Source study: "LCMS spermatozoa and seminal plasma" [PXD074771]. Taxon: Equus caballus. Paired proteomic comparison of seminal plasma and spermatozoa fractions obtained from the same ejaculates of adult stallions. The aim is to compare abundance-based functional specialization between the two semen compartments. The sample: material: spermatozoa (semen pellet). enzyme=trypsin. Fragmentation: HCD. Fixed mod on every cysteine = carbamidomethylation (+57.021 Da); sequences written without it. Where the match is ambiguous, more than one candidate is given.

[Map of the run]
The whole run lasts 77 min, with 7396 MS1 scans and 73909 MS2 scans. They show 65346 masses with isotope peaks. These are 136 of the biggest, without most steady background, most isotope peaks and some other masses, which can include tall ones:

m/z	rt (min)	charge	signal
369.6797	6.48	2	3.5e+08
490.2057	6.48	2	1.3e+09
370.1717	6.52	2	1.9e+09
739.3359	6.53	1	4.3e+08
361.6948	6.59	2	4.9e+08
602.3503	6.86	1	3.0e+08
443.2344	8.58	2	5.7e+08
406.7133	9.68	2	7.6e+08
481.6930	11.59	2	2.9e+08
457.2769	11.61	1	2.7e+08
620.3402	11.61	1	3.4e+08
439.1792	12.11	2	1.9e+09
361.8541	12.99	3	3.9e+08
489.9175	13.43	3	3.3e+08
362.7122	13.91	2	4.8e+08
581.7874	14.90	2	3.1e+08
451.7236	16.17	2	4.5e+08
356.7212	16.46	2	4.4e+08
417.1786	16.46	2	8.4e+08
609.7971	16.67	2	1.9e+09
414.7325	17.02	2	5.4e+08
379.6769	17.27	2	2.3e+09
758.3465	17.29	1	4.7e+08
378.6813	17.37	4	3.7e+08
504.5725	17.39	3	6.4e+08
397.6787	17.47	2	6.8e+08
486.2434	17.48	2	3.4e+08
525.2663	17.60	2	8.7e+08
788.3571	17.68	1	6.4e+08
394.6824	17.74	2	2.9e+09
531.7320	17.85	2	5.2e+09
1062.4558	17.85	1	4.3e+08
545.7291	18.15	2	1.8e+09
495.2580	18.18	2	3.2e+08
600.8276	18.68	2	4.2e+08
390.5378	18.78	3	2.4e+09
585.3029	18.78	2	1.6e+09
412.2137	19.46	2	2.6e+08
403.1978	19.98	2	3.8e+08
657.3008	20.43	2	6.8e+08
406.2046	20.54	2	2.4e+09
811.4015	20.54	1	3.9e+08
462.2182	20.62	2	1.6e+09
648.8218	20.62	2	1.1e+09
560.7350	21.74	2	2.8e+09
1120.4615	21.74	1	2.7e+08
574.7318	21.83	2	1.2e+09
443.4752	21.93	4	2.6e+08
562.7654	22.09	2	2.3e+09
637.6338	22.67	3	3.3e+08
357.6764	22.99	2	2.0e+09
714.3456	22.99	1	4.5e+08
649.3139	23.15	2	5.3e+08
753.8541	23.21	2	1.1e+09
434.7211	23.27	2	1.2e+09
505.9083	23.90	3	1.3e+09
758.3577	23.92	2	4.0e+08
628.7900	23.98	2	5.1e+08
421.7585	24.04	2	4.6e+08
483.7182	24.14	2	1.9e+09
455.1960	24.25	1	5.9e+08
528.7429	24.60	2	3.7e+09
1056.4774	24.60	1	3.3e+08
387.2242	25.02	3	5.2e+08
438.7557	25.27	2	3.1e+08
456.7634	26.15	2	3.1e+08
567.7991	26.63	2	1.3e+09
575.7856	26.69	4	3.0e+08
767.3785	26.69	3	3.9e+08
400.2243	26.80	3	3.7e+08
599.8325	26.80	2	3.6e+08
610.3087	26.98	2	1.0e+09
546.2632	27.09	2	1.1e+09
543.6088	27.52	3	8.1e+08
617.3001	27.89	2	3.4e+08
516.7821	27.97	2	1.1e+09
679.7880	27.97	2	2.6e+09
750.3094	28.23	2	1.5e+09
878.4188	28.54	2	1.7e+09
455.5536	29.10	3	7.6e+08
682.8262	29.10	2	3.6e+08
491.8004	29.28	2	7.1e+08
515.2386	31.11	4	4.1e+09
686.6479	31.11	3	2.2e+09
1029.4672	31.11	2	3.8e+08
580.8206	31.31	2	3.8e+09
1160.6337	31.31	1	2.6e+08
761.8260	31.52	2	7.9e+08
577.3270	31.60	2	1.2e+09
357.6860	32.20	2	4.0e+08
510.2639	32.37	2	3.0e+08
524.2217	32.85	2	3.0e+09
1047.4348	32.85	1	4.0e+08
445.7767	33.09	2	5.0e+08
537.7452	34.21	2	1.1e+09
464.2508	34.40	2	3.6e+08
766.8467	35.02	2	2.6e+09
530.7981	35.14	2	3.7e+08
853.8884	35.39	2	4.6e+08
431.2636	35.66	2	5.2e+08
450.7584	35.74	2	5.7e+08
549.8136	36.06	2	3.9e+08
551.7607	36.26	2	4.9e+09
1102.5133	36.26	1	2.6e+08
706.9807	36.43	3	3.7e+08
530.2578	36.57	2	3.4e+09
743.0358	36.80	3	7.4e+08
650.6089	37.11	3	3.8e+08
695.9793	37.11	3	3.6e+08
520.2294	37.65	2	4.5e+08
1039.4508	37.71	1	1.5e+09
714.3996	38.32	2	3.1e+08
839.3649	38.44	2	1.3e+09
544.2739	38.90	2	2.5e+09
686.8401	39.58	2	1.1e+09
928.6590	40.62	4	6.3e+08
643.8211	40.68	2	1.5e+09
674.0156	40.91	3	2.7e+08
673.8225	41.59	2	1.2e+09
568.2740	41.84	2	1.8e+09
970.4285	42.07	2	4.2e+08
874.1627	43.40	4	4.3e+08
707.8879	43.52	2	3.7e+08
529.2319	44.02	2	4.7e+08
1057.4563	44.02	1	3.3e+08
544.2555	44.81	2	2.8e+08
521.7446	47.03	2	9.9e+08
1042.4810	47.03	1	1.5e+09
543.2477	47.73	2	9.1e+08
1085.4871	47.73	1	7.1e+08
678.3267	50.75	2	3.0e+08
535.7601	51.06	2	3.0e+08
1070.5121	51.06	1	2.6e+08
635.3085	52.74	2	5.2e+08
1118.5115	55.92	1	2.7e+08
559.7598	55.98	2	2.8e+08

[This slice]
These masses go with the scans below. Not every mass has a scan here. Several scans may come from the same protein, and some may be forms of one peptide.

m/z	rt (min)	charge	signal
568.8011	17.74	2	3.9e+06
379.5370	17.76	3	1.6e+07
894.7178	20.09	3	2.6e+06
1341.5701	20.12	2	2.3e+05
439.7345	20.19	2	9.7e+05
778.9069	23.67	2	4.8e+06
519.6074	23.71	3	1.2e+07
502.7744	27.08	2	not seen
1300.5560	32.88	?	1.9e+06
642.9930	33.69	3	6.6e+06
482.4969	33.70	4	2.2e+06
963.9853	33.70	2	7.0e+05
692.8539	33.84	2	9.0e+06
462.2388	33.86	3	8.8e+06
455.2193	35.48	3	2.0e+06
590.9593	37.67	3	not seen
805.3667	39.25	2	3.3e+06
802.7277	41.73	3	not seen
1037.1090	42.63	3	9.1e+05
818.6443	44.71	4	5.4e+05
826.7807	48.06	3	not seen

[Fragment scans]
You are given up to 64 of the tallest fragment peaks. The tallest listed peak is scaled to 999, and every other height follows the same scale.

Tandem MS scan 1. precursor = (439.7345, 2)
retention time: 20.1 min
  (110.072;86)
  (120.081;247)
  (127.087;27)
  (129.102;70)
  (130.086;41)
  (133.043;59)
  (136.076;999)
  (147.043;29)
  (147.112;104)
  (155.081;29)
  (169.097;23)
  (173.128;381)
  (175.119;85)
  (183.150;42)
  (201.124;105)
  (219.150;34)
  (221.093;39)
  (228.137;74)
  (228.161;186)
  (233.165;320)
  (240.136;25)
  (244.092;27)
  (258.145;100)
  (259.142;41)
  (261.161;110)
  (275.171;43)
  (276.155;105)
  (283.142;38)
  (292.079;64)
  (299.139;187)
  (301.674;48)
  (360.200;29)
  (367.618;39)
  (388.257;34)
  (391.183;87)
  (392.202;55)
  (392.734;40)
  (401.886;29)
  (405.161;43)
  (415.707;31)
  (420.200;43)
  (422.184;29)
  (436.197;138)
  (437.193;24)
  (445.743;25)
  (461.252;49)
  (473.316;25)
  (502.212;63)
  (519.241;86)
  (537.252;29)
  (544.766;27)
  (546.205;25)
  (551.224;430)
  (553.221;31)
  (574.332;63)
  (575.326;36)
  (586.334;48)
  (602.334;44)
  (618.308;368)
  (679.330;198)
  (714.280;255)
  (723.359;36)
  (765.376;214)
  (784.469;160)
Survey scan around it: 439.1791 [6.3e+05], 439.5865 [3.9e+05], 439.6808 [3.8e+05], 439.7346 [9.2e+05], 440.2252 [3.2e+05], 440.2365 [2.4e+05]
Candidate: LFVQDEK
Probability: 99%
From: Dipeptidyl peptidase 3 (DPP3, F6TNY4)
Assigned peaks:
* 120.081 = imm. F
* 129.102 = y1-H2O
* 130.086 = y1-NH3
* 147.112 = y1
* 233.165 = a2
* 258.145 = y2-H2O
* 261.161 = b2
* 276.155 = y2
* 391.183 = y3
* 502.212 = y4-NH3
* 519.241 = y4
* 618.308 = y5
* 765.376 = y6

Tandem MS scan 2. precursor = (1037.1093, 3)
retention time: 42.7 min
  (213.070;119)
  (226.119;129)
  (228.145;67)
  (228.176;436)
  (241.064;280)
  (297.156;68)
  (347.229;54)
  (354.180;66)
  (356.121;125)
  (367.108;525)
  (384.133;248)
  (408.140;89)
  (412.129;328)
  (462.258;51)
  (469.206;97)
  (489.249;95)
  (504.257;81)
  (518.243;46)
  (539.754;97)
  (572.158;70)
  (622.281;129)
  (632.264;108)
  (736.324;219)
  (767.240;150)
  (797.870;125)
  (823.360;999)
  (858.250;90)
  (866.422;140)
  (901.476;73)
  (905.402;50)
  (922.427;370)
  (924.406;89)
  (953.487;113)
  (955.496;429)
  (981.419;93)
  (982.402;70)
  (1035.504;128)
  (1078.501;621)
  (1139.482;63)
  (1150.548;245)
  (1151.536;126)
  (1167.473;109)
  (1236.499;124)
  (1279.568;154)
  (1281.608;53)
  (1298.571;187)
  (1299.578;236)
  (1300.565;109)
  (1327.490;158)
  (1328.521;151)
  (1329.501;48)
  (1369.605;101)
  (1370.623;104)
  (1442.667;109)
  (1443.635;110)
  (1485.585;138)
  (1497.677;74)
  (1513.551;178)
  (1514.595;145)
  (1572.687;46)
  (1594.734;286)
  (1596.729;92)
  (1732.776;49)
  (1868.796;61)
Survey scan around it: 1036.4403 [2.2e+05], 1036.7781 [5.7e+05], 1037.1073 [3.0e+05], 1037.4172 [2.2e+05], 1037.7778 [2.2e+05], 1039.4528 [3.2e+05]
Candidate: TRDGSDYEGWCWPGAAGYPDFTNPTMR picked at isotope +2
Probability: 90%
From: Neutral alpha-glucosidase AB (GANAB, F7C4H8)
Assigned peaks:
* 226.119 = internal PGA
* 297.156 = internal PGAA
* 354.180 = internal PGAAG
* 408.140 = internal DYE
* 504.257 = y4
* 539.754 = y9++
* 632.264 = b6
* 797.870 = y15++
* 866.422 = y7
* 1078.501 = y9
* 1139.482 = a10
* 1167.473 = b10
* 1236.499 = b22-H2O++
* 1298.571 = y11
* 1299.578 = y11 M+1
* 1327.490 = b11
* 1369.605 = y12
* 1497.677 = y14
* 1594.734 = y15

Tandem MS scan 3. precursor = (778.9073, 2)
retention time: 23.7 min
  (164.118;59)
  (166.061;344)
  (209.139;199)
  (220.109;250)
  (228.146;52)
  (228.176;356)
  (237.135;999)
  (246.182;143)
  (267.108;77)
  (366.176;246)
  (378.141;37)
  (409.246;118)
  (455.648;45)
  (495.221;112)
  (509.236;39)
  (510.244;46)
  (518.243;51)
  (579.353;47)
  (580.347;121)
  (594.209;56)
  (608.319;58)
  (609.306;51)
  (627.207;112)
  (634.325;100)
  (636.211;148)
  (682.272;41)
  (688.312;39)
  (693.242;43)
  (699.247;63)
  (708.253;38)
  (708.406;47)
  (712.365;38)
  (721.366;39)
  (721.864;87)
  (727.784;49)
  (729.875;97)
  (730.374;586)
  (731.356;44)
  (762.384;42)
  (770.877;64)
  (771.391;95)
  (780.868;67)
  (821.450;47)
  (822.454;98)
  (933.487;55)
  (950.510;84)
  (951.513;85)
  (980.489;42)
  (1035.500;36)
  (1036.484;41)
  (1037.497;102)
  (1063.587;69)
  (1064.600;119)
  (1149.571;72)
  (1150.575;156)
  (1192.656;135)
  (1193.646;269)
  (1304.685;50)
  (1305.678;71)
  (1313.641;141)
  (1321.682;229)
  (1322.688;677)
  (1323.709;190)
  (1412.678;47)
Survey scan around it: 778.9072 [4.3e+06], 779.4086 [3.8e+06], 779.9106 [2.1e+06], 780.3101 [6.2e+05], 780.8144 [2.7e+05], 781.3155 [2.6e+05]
Candidate: VHEELQNQGLYVK
Probability: 99%
From: Neutral alpha-glucosidase AB (GANAB, F7C4H8)
Assigned peaks:
* 209.139 = a2
* 237.135 = b2
* 246.182 = y2
* 366.176 = b3
* 409.246 = y3
* 495.221 = b4
* 509.236 = b9-H2O++
* 518.243 = b9++
* 579.353 = y5
* 821.450 = y7
* 1035.500 = b9

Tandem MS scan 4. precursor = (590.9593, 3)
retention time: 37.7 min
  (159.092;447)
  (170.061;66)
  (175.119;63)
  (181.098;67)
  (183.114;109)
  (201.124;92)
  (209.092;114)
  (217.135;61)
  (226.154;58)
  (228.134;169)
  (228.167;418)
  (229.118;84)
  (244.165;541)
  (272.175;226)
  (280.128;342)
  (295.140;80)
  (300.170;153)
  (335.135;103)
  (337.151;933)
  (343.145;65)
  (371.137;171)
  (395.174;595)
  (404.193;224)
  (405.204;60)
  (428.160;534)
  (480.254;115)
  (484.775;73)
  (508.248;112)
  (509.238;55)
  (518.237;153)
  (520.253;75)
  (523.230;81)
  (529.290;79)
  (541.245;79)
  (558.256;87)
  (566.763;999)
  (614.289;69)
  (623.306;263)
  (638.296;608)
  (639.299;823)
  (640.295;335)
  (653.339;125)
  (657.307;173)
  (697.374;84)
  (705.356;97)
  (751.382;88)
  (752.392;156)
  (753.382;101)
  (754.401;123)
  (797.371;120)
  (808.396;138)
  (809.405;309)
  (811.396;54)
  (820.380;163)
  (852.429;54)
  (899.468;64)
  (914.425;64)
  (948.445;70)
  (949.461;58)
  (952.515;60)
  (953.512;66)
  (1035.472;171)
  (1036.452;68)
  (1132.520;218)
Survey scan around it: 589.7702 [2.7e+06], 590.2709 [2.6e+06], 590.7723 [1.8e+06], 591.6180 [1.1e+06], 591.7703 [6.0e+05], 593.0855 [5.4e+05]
Candidate: EPWLLPSQYHDMVR
Probability: 99%
From: Neutral alpha-glucosidase AB (GANAB, F7C4H8)
Assigned peaks:
* 159.092 = imm. W
* 175.119 = y1
* 209.092 = b2-H2O
* 272.175 = internal WL-CO
* 300.170 = internal WL
* 395.174 = b3-H2O
* 508.248 = b4-H2O
* 509.238 = y8-H2O++
* 518.237 = y8++
* 520.253 = y4
* 558.256 = y9-NH3++
* 566.763 = y9++
* 614.289 = y10-H2O++
* 623.306 = y10++
* 639.299 = y5-H2O
* 640.295 = y5-NH3
* 657.307 = y5
* 820.380 = y6
* 948.445 = y7
* 1035.472 = y8
* 1132.520 = y9
Probable co-eluting peptide: LACCVVGVCGPAPWAR (3+), giving y4 529.290, y6 697.374, y7 754.401, y8 914.425

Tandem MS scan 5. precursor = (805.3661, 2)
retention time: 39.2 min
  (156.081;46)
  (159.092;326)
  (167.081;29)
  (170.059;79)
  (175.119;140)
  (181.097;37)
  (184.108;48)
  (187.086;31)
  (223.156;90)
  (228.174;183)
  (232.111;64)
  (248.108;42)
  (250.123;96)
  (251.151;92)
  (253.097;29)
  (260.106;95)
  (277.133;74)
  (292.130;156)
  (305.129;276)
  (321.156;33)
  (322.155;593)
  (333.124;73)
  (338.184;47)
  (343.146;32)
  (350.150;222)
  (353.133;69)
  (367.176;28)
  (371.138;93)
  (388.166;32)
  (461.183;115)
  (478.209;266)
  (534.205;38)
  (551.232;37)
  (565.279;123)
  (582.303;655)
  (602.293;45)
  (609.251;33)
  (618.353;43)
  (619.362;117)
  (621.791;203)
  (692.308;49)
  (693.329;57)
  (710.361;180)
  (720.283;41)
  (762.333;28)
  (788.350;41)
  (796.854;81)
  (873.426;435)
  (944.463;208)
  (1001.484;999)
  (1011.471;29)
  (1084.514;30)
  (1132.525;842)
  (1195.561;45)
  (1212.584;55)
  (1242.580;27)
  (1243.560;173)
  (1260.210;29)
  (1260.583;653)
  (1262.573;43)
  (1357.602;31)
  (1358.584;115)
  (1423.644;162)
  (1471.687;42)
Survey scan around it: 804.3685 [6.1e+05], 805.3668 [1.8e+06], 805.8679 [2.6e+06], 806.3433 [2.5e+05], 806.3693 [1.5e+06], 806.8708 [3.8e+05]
Candidate: WYQMGAYQPFYR
Probability: 99%
From: Neutral alpha-glucosidase AB (GANAB, F7C4H8)
Assigned peaks:
* 159.092 = imm. W
* 175.119 = y1
* 232.111 = internal QM-CO
* 260.106 = internal QM
* 292.130 = internal YQ
* 321.156 = y2-NH3
* 322.155 = a2
* 338.184 = y2
* 350.150 = b2
* 388.166 = internal QMGA
* 461.183 = b3-NH3
* 478.209 = b3
* 565.279 = y4-NH3
* 582.303 = y4
* 609.251 = b4
* 710.361 = y5
* 720.283 = b6-NH3
* 796.854 = prec-NH3++
* 873.426 = y6
* 944.463 = y7
* 1001.484 = y8
* 1132.525 = y9
* 1243.560 = y10-NH3
* 1260.583 = y10
* 1423.644 = y11

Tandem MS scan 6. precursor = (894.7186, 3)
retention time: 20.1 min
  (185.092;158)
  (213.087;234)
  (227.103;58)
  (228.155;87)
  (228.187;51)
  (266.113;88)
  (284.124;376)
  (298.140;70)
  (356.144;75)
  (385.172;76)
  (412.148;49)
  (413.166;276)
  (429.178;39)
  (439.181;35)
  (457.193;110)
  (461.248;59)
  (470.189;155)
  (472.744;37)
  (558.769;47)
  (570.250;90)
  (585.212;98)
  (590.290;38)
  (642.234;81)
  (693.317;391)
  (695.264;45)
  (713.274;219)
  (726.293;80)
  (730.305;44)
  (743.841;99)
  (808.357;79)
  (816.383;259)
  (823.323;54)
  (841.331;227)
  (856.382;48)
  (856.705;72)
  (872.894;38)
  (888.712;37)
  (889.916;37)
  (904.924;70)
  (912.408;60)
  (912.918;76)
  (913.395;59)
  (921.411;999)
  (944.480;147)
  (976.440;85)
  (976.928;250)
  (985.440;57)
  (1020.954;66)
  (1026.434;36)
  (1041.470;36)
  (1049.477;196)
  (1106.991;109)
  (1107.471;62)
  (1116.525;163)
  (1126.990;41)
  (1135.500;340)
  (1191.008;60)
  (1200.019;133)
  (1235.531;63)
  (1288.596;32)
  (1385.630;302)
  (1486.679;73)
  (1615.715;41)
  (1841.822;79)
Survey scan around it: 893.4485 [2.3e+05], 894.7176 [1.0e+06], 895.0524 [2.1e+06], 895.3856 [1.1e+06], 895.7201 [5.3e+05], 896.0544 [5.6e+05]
Candidate: DPAEGDGAQPEETPGDGDKPEETQGR
Probability: 99%
From: Neutral alpha-glucosidase AB (GANAB, F7C4H8)
Assigned peaks:
* 185.092 = a2
* 213.087 = b2
* 227.103 = internal PE
* 266.113 = b3-H2O
* 284.124 = b3
* 298.140 = internal PAE
* 356.144 = internal PEE
* 385.172 = a4
* 413.166 = b4
* 457.193 = internal PEET
* 461.248 = y4
* 470.189 = b5
* 472.744 = y8++
* 558.769 = y10++
* 570.250 = internal PGDGDK
* 585.212 = b6
* 590.290 = y5
* 642.234 = b7
* 693.317 = y13++
* 695.264 = b8-H2O
* 713.274 = b8
* 743.841 = y14++
* 808.357 = y15++
* 816.383 = y7
* 823.323 = b9-H2O
* 841.331 = b9
* 856.382 = y25+++
* 872.894 = y16++
* 888.712 = prec-H2O+++
* 912.408 = y17-H2O++
* 912.918 = y17-H2O++ M+1
* 921.411 = y17++
* 944.480 = y8
* 976.440 = y18-H2O++
* 976.928 = y18-NH3++
* 985.440 = y18++
* 1020.954 = y19++
* 1049.477 = y20++
* 1106.991 = y21++
* 1116.525 = y10
* 1126.990 = y22-NH3++
* 1135.500 = y22++
* 1191.008 = y23-H2O++
* 1200.019 = y23++
* 1235.531 = y24++
* 1385.630 = y13
* 1486.679 = y14
* 1615.715 = y15
* 1841.822 = y17

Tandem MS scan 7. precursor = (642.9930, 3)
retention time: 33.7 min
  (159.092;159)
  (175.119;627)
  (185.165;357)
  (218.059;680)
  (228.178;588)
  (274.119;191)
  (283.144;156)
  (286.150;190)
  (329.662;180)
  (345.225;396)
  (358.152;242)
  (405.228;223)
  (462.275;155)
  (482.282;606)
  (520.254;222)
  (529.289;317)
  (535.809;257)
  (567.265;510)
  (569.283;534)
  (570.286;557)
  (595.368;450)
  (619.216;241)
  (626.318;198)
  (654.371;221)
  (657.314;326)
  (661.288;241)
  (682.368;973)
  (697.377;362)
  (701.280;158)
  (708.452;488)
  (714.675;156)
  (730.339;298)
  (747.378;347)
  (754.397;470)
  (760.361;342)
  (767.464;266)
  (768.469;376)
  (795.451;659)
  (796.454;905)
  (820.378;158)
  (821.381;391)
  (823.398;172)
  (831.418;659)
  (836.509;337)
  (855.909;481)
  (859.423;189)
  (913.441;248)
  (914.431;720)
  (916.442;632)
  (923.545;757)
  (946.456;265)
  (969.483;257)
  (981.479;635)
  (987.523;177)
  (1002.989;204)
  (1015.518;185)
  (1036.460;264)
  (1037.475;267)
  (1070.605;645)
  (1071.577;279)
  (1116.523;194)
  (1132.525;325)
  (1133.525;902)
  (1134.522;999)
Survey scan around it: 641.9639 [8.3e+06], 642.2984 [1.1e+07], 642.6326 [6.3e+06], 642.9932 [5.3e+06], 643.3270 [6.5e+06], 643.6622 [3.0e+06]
Relative to scan 4, the neutral mass is about 156.10 Da heavier. Recurring here: that scan's y1, y4, y5, y6 and y9.
Candidate: REPWLLPSQYHDMVR
Probability: 99%
From: Neutral alpha-glucosidase AB (GANAB, F7C4H8)
Assigned peaks:
* 159.092 = imm. W
* 175.119 = y1
* 286.150 = b2
* 405.228 = y3
* 520.254 = y4
* 569.283 = b4
* 654.371 = a5
* 657.314 = y5
* 682.368 = b5
* 795.451 = b6
* 820.378 = y6
* 1132.525 = y9

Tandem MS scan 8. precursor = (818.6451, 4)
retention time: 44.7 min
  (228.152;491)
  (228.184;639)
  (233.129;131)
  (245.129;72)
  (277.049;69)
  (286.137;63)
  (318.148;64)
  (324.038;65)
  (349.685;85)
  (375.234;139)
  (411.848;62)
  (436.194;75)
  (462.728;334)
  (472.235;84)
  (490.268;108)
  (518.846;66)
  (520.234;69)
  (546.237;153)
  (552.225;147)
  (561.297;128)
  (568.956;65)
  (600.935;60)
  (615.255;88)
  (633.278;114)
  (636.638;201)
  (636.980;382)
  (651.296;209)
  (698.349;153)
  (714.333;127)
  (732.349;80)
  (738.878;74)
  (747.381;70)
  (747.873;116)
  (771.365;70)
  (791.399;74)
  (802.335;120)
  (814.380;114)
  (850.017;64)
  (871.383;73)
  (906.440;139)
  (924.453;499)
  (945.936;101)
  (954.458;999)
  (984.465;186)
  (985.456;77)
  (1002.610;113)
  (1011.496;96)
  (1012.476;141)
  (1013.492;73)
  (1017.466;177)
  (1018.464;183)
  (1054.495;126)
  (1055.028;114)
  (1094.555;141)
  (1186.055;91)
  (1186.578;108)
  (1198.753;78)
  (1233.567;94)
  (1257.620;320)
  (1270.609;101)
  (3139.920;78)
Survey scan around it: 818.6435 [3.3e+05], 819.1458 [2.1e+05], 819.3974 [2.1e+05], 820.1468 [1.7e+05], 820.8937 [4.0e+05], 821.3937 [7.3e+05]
Candidate: PYGPMSVGLDFSLPGMEHVYGIPEHADSLR
Probability: 99%
From: Neutral alpha-glucosidase AB (GANAB, F7C4H8)
Assigned peaks:
* 233.129 = a2
* 286.137 = internal GLD
* 318.148 = b3
* 349.685 = y6++
* 375.234 = y3
* 462.728 = y8++
* 490.268 = y4
* 546.237 = b5
* 552.225 = internal PGMEH
* 561.297 = y5
* 615.255 = b6-H2O
* 633.278 = b6
* 636.638 = y17+++
* 698.349 = y6
* 714.333 = b7-H2O
* 732.349 = b7
* 738.878 = y13-NH3++
* 747.381 = y13++
* 814.380 = prec-NH3++++
* 906.440 = y8-H2O
* 924.453 = y8
* 945.936 = y17-NH3++
* 954.458 = y17++
* 1017.466 = b10
* 1018.464 = b10 M+1
* 1054.495 = y19++
* 1094.555 = y10
* 1233.567 = b12-H2O
* 1257.620 = y11
* 1270.609 = y23++

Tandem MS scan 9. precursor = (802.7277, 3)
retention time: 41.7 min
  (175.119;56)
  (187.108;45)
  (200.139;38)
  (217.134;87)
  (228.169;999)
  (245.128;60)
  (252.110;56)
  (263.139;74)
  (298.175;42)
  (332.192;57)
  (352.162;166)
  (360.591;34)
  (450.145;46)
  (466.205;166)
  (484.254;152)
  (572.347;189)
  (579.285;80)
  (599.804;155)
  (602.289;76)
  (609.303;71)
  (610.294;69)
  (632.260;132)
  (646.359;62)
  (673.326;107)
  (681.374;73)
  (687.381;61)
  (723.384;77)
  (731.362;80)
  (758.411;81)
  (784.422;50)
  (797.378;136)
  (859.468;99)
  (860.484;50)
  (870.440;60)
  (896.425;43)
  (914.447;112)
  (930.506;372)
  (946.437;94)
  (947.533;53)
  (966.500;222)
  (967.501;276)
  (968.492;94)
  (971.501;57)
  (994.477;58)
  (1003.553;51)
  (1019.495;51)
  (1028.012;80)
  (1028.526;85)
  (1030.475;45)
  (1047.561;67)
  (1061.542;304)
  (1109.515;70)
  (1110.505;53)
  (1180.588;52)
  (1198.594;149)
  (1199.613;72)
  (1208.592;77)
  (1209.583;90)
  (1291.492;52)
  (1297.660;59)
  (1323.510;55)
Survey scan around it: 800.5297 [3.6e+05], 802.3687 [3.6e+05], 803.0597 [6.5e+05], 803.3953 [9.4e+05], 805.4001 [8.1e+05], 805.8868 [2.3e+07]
Candidate: DVHNIYGFYVHMATADGLVQR
Probability: 99%
From: Neutral alpha-glucosidase AB (GANAB, F7C4H8)
Assigned peaks:
* 175.119 = y1
* 187.108 = a2
* 352.162 = b3
* 466.205 = b4
* 572.347 = y5
* 579.285 = b5
* 599.804 = y11++
* 673.326 = b11++
* 687.381 = y6
* 731.362 = y19+++
* 758.411 = y7
* 859.468 = y8
* 914.447 = y16++
* 930.506 = y9
* 946.437 = b8
* 1019.495 = y18-NH3++
* 1028.012 = y18++
* 1061.542 = y10
* 1109.515 = b9
* 1180.588 = y11-H2O
* 1198.594 = y11
* 1208.592 = b10
* 1297.660 = y12

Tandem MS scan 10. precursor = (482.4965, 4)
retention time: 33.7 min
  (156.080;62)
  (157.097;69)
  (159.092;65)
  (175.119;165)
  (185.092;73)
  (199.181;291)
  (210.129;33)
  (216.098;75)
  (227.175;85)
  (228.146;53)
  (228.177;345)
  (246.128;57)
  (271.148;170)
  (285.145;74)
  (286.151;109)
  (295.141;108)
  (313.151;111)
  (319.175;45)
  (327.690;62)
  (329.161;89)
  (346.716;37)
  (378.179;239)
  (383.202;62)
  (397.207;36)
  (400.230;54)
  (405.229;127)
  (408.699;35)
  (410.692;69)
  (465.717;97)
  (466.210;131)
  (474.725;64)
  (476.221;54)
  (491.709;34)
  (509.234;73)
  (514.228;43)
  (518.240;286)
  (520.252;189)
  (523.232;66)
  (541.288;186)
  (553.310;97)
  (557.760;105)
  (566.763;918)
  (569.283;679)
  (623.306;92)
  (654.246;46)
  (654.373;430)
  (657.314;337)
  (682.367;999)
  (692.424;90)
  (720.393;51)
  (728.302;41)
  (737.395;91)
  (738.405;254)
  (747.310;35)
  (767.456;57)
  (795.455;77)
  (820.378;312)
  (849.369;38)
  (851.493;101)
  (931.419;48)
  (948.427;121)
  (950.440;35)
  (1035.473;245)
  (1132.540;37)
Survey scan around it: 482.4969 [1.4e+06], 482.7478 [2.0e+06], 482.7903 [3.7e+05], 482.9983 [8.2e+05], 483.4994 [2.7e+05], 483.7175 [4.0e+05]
The same neutral mass as scan 7, in a different charge state and at about the same time. Recurring here: scan 7's b4, b5, b6, y1, y3, y4, y5 and y6.
Candidate: REPWLLPSQYHDMVR
Probability: 99%
From: Neutral alpha-glucosidase AB (GANAB, F7C4H8)
Assigned peaks:
* 157.097 = internal PS-CO
* 159.092 = imm. W
* 175.119 = y1
* 185.092 = internal PS
* 199.181 = internal LL-CO
* 216.098 = internal SQ
* 227.175 = internal LL
* 285.145 = b4++
* 286.151 = b2
* 295.141 = internal PSQ-H2O
* 313.151 = internal PSQ
* 329.161 = y5++
* 378.179 = y9+++
* 383.202 = b3
* 405.229 = y3
* 410.692 = y6++
* 465.717 = y7-H2O++
* 466.210 = y7-NH3++
* 474.725 = y7++
* 509.234 = y8-H2O++
* 518.240 = y8++
* 520.252 = y4
* 541.288 = a4
* 557.760 = y9-H2O++
* 566.763 = y9++
* 569.283 = b4
* 623.306 = y10++
* 654.373 = a5
* 657.314 = y5
* 682.367 = b5
* 728.302 = internal PSQYHD
* 767.456 = a6
* 795.455 = b6
* 820.378 = y6
* 931.419 = y7-NH3
* 948.427 = y7
* 1035.473 = y8

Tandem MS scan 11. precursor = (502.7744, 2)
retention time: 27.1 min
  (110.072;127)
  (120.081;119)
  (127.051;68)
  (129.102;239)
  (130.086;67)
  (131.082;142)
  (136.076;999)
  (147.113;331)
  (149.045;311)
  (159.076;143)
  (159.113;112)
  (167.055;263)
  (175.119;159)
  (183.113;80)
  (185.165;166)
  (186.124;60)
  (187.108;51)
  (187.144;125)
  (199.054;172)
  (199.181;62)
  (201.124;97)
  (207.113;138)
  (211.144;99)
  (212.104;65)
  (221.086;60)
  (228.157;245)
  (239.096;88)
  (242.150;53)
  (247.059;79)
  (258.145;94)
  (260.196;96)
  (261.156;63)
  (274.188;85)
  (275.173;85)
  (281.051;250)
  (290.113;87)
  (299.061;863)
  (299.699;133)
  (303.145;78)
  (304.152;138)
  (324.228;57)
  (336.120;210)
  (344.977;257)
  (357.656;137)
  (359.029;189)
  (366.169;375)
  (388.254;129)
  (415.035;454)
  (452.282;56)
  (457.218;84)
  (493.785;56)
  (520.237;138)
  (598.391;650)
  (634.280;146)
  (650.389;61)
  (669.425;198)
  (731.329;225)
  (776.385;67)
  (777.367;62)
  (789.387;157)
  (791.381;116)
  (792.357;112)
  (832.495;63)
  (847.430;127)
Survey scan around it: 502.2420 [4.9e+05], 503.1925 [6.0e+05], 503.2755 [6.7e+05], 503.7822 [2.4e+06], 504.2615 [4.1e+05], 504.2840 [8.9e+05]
Candidate: GDYAPILQK
Probability: 99%
From: Dipeptidyl peptidase 3 (DPP3, F6TNY4)
Assigned peaks:
* 129.102 = y1-H2O
* 130.086 = y1-NH3
* 136.076 = imm. Y
* 147.113 = y1
* 258.145 = y2-NH3
* 275.173 = y2
* 299.699 = y5++
* 324.228 = internal PIL
* 336.120 = b3
* 388.254 = y3
* 598.391 = y5
* 669.425 = y6
* 832.495 = y7

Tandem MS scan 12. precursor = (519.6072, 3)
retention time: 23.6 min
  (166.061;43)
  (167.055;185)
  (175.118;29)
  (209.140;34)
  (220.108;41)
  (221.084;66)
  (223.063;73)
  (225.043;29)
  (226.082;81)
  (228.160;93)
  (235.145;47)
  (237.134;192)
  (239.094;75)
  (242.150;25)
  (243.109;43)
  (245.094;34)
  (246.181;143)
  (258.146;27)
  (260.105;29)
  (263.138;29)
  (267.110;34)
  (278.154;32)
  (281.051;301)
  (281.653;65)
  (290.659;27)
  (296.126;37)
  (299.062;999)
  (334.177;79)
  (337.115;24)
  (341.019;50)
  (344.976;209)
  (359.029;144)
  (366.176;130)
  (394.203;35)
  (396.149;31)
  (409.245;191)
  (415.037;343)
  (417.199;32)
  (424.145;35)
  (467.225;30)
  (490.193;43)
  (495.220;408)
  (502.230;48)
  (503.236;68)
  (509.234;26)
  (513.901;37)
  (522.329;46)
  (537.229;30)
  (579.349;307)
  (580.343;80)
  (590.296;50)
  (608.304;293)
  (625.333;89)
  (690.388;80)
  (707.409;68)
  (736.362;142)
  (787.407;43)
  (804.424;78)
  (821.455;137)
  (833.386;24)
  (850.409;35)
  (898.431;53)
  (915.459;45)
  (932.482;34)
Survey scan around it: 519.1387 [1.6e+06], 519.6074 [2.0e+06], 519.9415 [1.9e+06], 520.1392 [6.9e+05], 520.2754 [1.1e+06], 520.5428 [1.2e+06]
The same neutral mass as scan 3, in a different charge state and at about the same time. Shared peaks include scan 3's b2, b3, b4, y2, y3, y5 and y7.
Candidate: VHEELQNQGLYVK
Probability: 99%
From: Neutral alpha-glucosidase AB (GANAB, F7C4H8)
Assigned peaks:
* 209.140 = a2
* 237.134 = b2
* 246.181 = y2
* 334.177 = internal GLY
* 366.176 = b3
* 396.149 = internal HEE
* 409.245 = y3
* 467.225 = a4
* 495.220 = b4
* 509.234 = internal HEEL
* 522.329 = y4
* 579.349 = y5
* 590.296 = b5-H2O
* 608.304 = b5
* 690.388 = y6-NH3
* 707.409 = y6
* 736.362 = b6
* 804.424 = y7-NH3
* 821.455 = y7
* 833.386 = b7-NH3
* 850.409 = b7
* 932.482 = y8-NH3

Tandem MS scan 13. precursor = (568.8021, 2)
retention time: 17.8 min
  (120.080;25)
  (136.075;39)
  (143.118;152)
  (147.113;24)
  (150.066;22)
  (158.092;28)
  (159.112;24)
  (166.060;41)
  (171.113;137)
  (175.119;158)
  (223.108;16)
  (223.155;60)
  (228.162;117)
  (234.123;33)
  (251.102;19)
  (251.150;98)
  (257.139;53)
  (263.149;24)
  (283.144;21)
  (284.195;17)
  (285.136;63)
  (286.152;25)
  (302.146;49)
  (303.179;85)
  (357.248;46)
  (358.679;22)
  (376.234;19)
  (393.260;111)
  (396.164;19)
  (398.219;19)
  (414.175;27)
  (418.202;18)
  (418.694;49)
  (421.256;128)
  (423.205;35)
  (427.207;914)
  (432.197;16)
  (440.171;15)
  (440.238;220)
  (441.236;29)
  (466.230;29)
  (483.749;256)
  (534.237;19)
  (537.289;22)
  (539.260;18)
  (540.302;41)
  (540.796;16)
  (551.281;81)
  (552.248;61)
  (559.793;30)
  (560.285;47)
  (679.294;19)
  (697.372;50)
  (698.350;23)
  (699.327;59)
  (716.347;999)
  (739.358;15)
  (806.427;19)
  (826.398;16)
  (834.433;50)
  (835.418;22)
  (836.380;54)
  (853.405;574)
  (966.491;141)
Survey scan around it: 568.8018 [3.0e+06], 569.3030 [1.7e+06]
Candidate: GLLHFEHQR
Probability: 99%
From: Neutral alpha-glucosidase AB (GANAB, F7C4H8)
Assigned peaks:
* 120.080 = imm. F
* 143.118 = a2
* 158.092 = y1-NH3
* 171.113 = b2
* 175.119 = y1
* 223.155 = internal LH-CO
* 251.150 = internal LH
* 257.139 = internal HF-CO
* 284.195 = b3
* 285.136 = internal HF
* 286.152 = y2-NH3
* 303.179 = y2
* 358.679 = y5++
* 393.260 = a4
* 396.164 = internal HFE-H2O
* 398.219 = internal LHF
* 414.175 = internal HFE
* 418.202 = y6-H2O++
* 418.694 = y6-NH3++
* 421.256 = b4
* 423.205 = y3-NH3
* 427.207 = y6++
* 440.238 = y3
* 483.749 = y7++
* 552.248 = y4-NH3
* 559.793 = prec-H2O++
* 560.285 = prec-NH3++
* 697.372 = b6
* 699.327 = y5-NH3
* 716.347 = y5
* 806.427 = a7
* 834.433 = b7
* 836.380 = y6-NH3
* 853.405 = y6
* 966.491 = y7

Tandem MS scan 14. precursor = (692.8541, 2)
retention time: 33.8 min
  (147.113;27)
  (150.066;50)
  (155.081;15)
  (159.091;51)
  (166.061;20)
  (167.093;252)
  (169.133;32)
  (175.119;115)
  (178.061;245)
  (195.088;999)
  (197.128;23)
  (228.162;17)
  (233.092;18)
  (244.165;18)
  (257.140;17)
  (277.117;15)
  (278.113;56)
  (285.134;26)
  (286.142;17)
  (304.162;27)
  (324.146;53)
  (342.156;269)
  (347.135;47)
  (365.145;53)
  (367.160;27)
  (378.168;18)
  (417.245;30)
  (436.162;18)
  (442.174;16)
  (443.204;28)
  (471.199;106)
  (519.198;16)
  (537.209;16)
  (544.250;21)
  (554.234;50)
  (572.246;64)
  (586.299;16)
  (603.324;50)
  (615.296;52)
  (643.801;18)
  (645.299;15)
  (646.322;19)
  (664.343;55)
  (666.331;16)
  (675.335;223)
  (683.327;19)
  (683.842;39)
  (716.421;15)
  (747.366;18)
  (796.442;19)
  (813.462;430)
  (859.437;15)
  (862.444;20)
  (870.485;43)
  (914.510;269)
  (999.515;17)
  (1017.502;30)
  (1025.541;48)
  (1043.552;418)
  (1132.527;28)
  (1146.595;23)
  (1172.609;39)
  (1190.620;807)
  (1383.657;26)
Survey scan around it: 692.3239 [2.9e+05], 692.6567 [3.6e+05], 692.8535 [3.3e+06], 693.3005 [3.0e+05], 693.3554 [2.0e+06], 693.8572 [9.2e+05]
Candidate: GHFETPIWIER
Probability: 99%
From: Neutral alpha-glucosidase AB (GANAB, F7C4H8)
Assigned peaks:
* 159.091 = imm. W
* 167.093 = a2
* 175.119 = y1
* 195.088 = b2
* 257.140 = internal HF-CO
* 277.117 = internal FE
* 285.134 = internal HF
* 304.162 = y2
* 324.146 = b3-H2O
* 342.156 = b3
* 378.168 = internal FET
* 417.245 = y3
* 443.204 = a4
* 471.199 = b4
* 544.250 = a5
* 554.234 = b5-H2O
* 572.246 = b5
* 586.299 = y4-NH3
* 603.324 = y4
* 664.343 = y10++
* 683.842 = prec-H2O++
* 796.442 = y6-NH3
* 813.462 = y6
* 914.510 = y7
* 1025.541 = y8-H2O
* 1043.552 = y8
* 1172.609 = y9-H2O
* 1190.620 = y9

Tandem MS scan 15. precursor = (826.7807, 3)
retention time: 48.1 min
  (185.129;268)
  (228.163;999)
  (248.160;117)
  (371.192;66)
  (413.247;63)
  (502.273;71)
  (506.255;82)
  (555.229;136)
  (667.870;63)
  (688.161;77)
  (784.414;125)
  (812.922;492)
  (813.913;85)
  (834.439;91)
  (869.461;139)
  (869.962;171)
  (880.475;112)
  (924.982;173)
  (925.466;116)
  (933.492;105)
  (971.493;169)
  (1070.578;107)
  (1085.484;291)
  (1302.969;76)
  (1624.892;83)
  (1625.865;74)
Candidate: ALLDSLQLGPDALTVHLMNEVTK
Probability: 90%
From: Neutral alpha-glucosidase AB (GANAB, F7C4H8)
Assigned peaks:
* 185.129 = b2
* 248.160 = y2
* 413.247 = b4
* 784.414 = y14++
* 812.922 = y15++
* 834.439 = y7
* 869.461 = y16++
* 869.962 = y16++ M+1
* 924.982 = y17-NH3++
* 933.492 = y17++
* 971.493 = y8
* 1070.578 = y9

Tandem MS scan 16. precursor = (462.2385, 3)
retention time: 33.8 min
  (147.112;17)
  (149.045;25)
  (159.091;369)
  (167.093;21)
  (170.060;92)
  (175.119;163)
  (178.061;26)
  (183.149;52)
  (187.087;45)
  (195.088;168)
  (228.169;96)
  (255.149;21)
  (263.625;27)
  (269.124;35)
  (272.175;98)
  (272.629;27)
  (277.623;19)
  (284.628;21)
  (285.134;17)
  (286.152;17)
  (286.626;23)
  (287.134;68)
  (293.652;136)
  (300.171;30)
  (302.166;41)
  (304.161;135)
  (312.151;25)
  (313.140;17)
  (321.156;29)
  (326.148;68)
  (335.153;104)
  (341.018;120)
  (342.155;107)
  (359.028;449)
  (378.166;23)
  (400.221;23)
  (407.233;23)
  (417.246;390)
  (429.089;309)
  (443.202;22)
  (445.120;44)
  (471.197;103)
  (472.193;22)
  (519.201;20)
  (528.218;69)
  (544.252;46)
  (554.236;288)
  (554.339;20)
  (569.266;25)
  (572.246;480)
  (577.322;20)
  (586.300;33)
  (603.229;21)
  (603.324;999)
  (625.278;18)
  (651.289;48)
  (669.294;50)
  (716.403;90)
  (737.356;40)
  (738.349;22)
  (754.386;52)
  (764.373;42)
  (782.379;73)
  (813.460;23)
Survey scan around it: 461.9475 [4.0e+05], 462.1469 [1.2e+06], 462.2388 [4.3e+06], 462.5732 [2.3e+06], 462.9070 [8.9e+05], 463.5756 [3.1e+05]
The same neutral mass as scan 14, in a different charge state and at about the same time. Recurring here: scan 14's b3, b4, b5, y1, y2, y3, y4 and y6.
Candidate: GHFETPIWIER
Probability: 99%
From: Neutral alpha-glucosidase AB (GANAB, F7C4H8)
Assigned peaks:
* 159.091 = imm. W
* 167.093 = a2
* 175.119 = y1
* 195.088 = b2
* 272.175 = internal IW-CO
* 277.623 = b5-H2O++
* 285.134 = internal HF
* 286.152 = y2-H2O
* 286.626 = b5++
* 287.134 = y2-NH3
* 293.652 = y4-NH3++
* 300.171 = internal IW
* 302.166 = y4++
* 304.161 = y2
* 326.148 = b6-H2O++
* 335.153 = b6++
* 342.155 = b3
* 378.166 = internal FET
* 400.221 = y3-NH3
* 407.233 = y6++
* 417.246 = y3
* 443.202 = a4
* 471.197 = b4
* 544.252 = a5
* 554.236 = b5-H2O
* 572.246 = b5
* 586.300 = y4-NH3
* 603.324 = y4
* 651.289 = b6-H2O
* 669.294 = b6
* 716.403 = y5
* 754.386 = a7
* 764.373 = b7-H2O
* 782.379 = b7
* 813.460 = y6

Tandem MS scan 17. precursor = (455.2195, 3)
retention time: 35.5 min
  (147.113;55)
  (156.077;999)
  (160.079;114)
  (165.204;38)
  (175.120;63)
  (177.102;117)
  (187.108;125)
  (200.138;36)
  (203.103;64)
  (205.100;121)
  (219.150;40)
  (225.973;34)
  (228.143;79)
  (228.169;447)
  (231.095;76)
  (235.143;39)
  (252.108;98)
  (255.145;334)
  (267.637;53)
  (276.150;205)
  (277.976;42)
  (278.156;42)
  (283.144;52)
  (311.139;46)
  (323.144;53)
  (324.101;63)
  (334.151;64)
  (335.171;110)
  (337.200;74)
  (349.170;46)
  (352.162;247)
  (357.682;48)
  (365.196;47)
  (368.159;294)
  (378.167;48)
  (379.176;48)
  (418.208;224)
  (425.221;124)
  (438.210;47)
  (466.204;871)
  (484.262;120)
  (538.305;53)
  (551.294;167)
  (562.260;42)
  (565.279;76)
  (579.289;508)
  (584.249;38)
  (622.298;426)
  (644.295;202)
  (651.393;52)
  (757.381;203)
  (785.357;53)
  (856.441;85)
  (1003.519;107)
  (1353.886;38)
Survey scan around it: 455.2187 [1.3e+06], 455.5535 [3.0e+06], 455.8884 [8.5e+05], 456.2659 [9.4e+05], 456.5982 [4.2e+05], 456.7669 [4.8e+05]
Relative to scan 9, the neutral mass is about 1042.52 Da lighter. The peaks in common include scan 9's b3, b4 and b5.
Candidate: DVHNIYGFYVH
Probability: 99%
From: Neutral alpha-glucosidase AB (GANAB, F7C4H8)
Assigned peaks:
* 156.077 = y1
* 187.108 = a2
* 252.108 = internal HN
* 255.145 = y2
* 283.144 = y4++
* 311.139 = internal FY
* 334.151 = b3-H2O
* 352.162 = b3
* 365.196 = internal HNI
* 368.159 = internal YGF
* 418.208 = y3
* 438.210 = a4
* 466.204 = b4
* 551.294 = a5
* 562.260 = b5-NH3
* 565.279 = y4
* 579.289 = b5
* 622.298 = y5
* 785.357 = y6

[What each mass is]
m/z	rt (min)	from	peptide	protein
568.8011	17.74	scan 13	GLLHFEHQR	GANAB
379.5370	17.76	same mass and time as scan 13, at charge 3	GLLHFEHQR	GANAB
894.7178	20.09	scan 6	DPAEGDGAQPEETPGDGDKPEETQGR	GANAB
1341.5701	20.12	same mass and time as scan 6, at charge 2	DPAEGDGAQPEETPGDGDKPEETQGR	GANAB
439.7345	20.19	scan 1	LFVQDEK	DPP3
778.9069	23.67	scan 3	VHEELQNQGLYVK	GANAB
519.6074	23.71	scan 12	VHEELQNQGLYVK	GANAB
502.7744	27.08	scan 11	GDYAPILQK	DPP3
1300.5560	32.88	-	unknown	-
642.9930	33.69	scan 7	REPWLLPSQYHDMVR	GANAB
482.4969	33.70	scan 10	REPWLLPSQYHDMVR	GANAB
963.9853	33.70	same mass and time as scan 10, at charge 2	REPWLLPSQYHDMVR	GANAB
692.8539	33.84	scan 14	GHFETPIWIER	GANAB
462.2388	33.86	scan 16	GHFETPIWIER	GANAB
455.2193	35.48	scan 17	DVHNIYGFYVH	GANAB
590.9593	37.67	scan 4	EPWLLPSQYHDMVR	GANAB
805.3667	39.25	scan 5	WYQMGAYQPFYR	GANAB
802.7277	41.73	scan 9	DVHNIYGFYVHMATADGLVQR	GANAB
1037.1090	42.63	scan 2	TRDGSDYEGWCWPGAAGYPDFTNPTMR picked at isotope +2	GANAB
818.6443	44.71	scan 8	PYGPMSVGLDFSLPGMEHVYGIPEHADSLR	GANAB
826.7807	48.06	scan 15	ALLDSLQLGPDALTVHLMNEVTK	GANAB

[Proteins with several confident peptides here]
- Scans 1 and 11: 2 peptides of Dipeptidyl peptidase 3 (DPP3, F6TNY4). These scans cover residues 249-257 and 460-466 of its 776 residues.
- Scans 2, 3, 4, 5, 6, 7, 8, 9, 10, 12, 13, 14, 15, 16 and 17: 12 peptides of Neutral alpha-glucosidase AB (GANAB, F7C4H8). These scans cover residues 62-84, 174-182, 214-239, 260-289, 501-540, 592-612, 685-696, 706-720 and 903-913 of its 966 residues.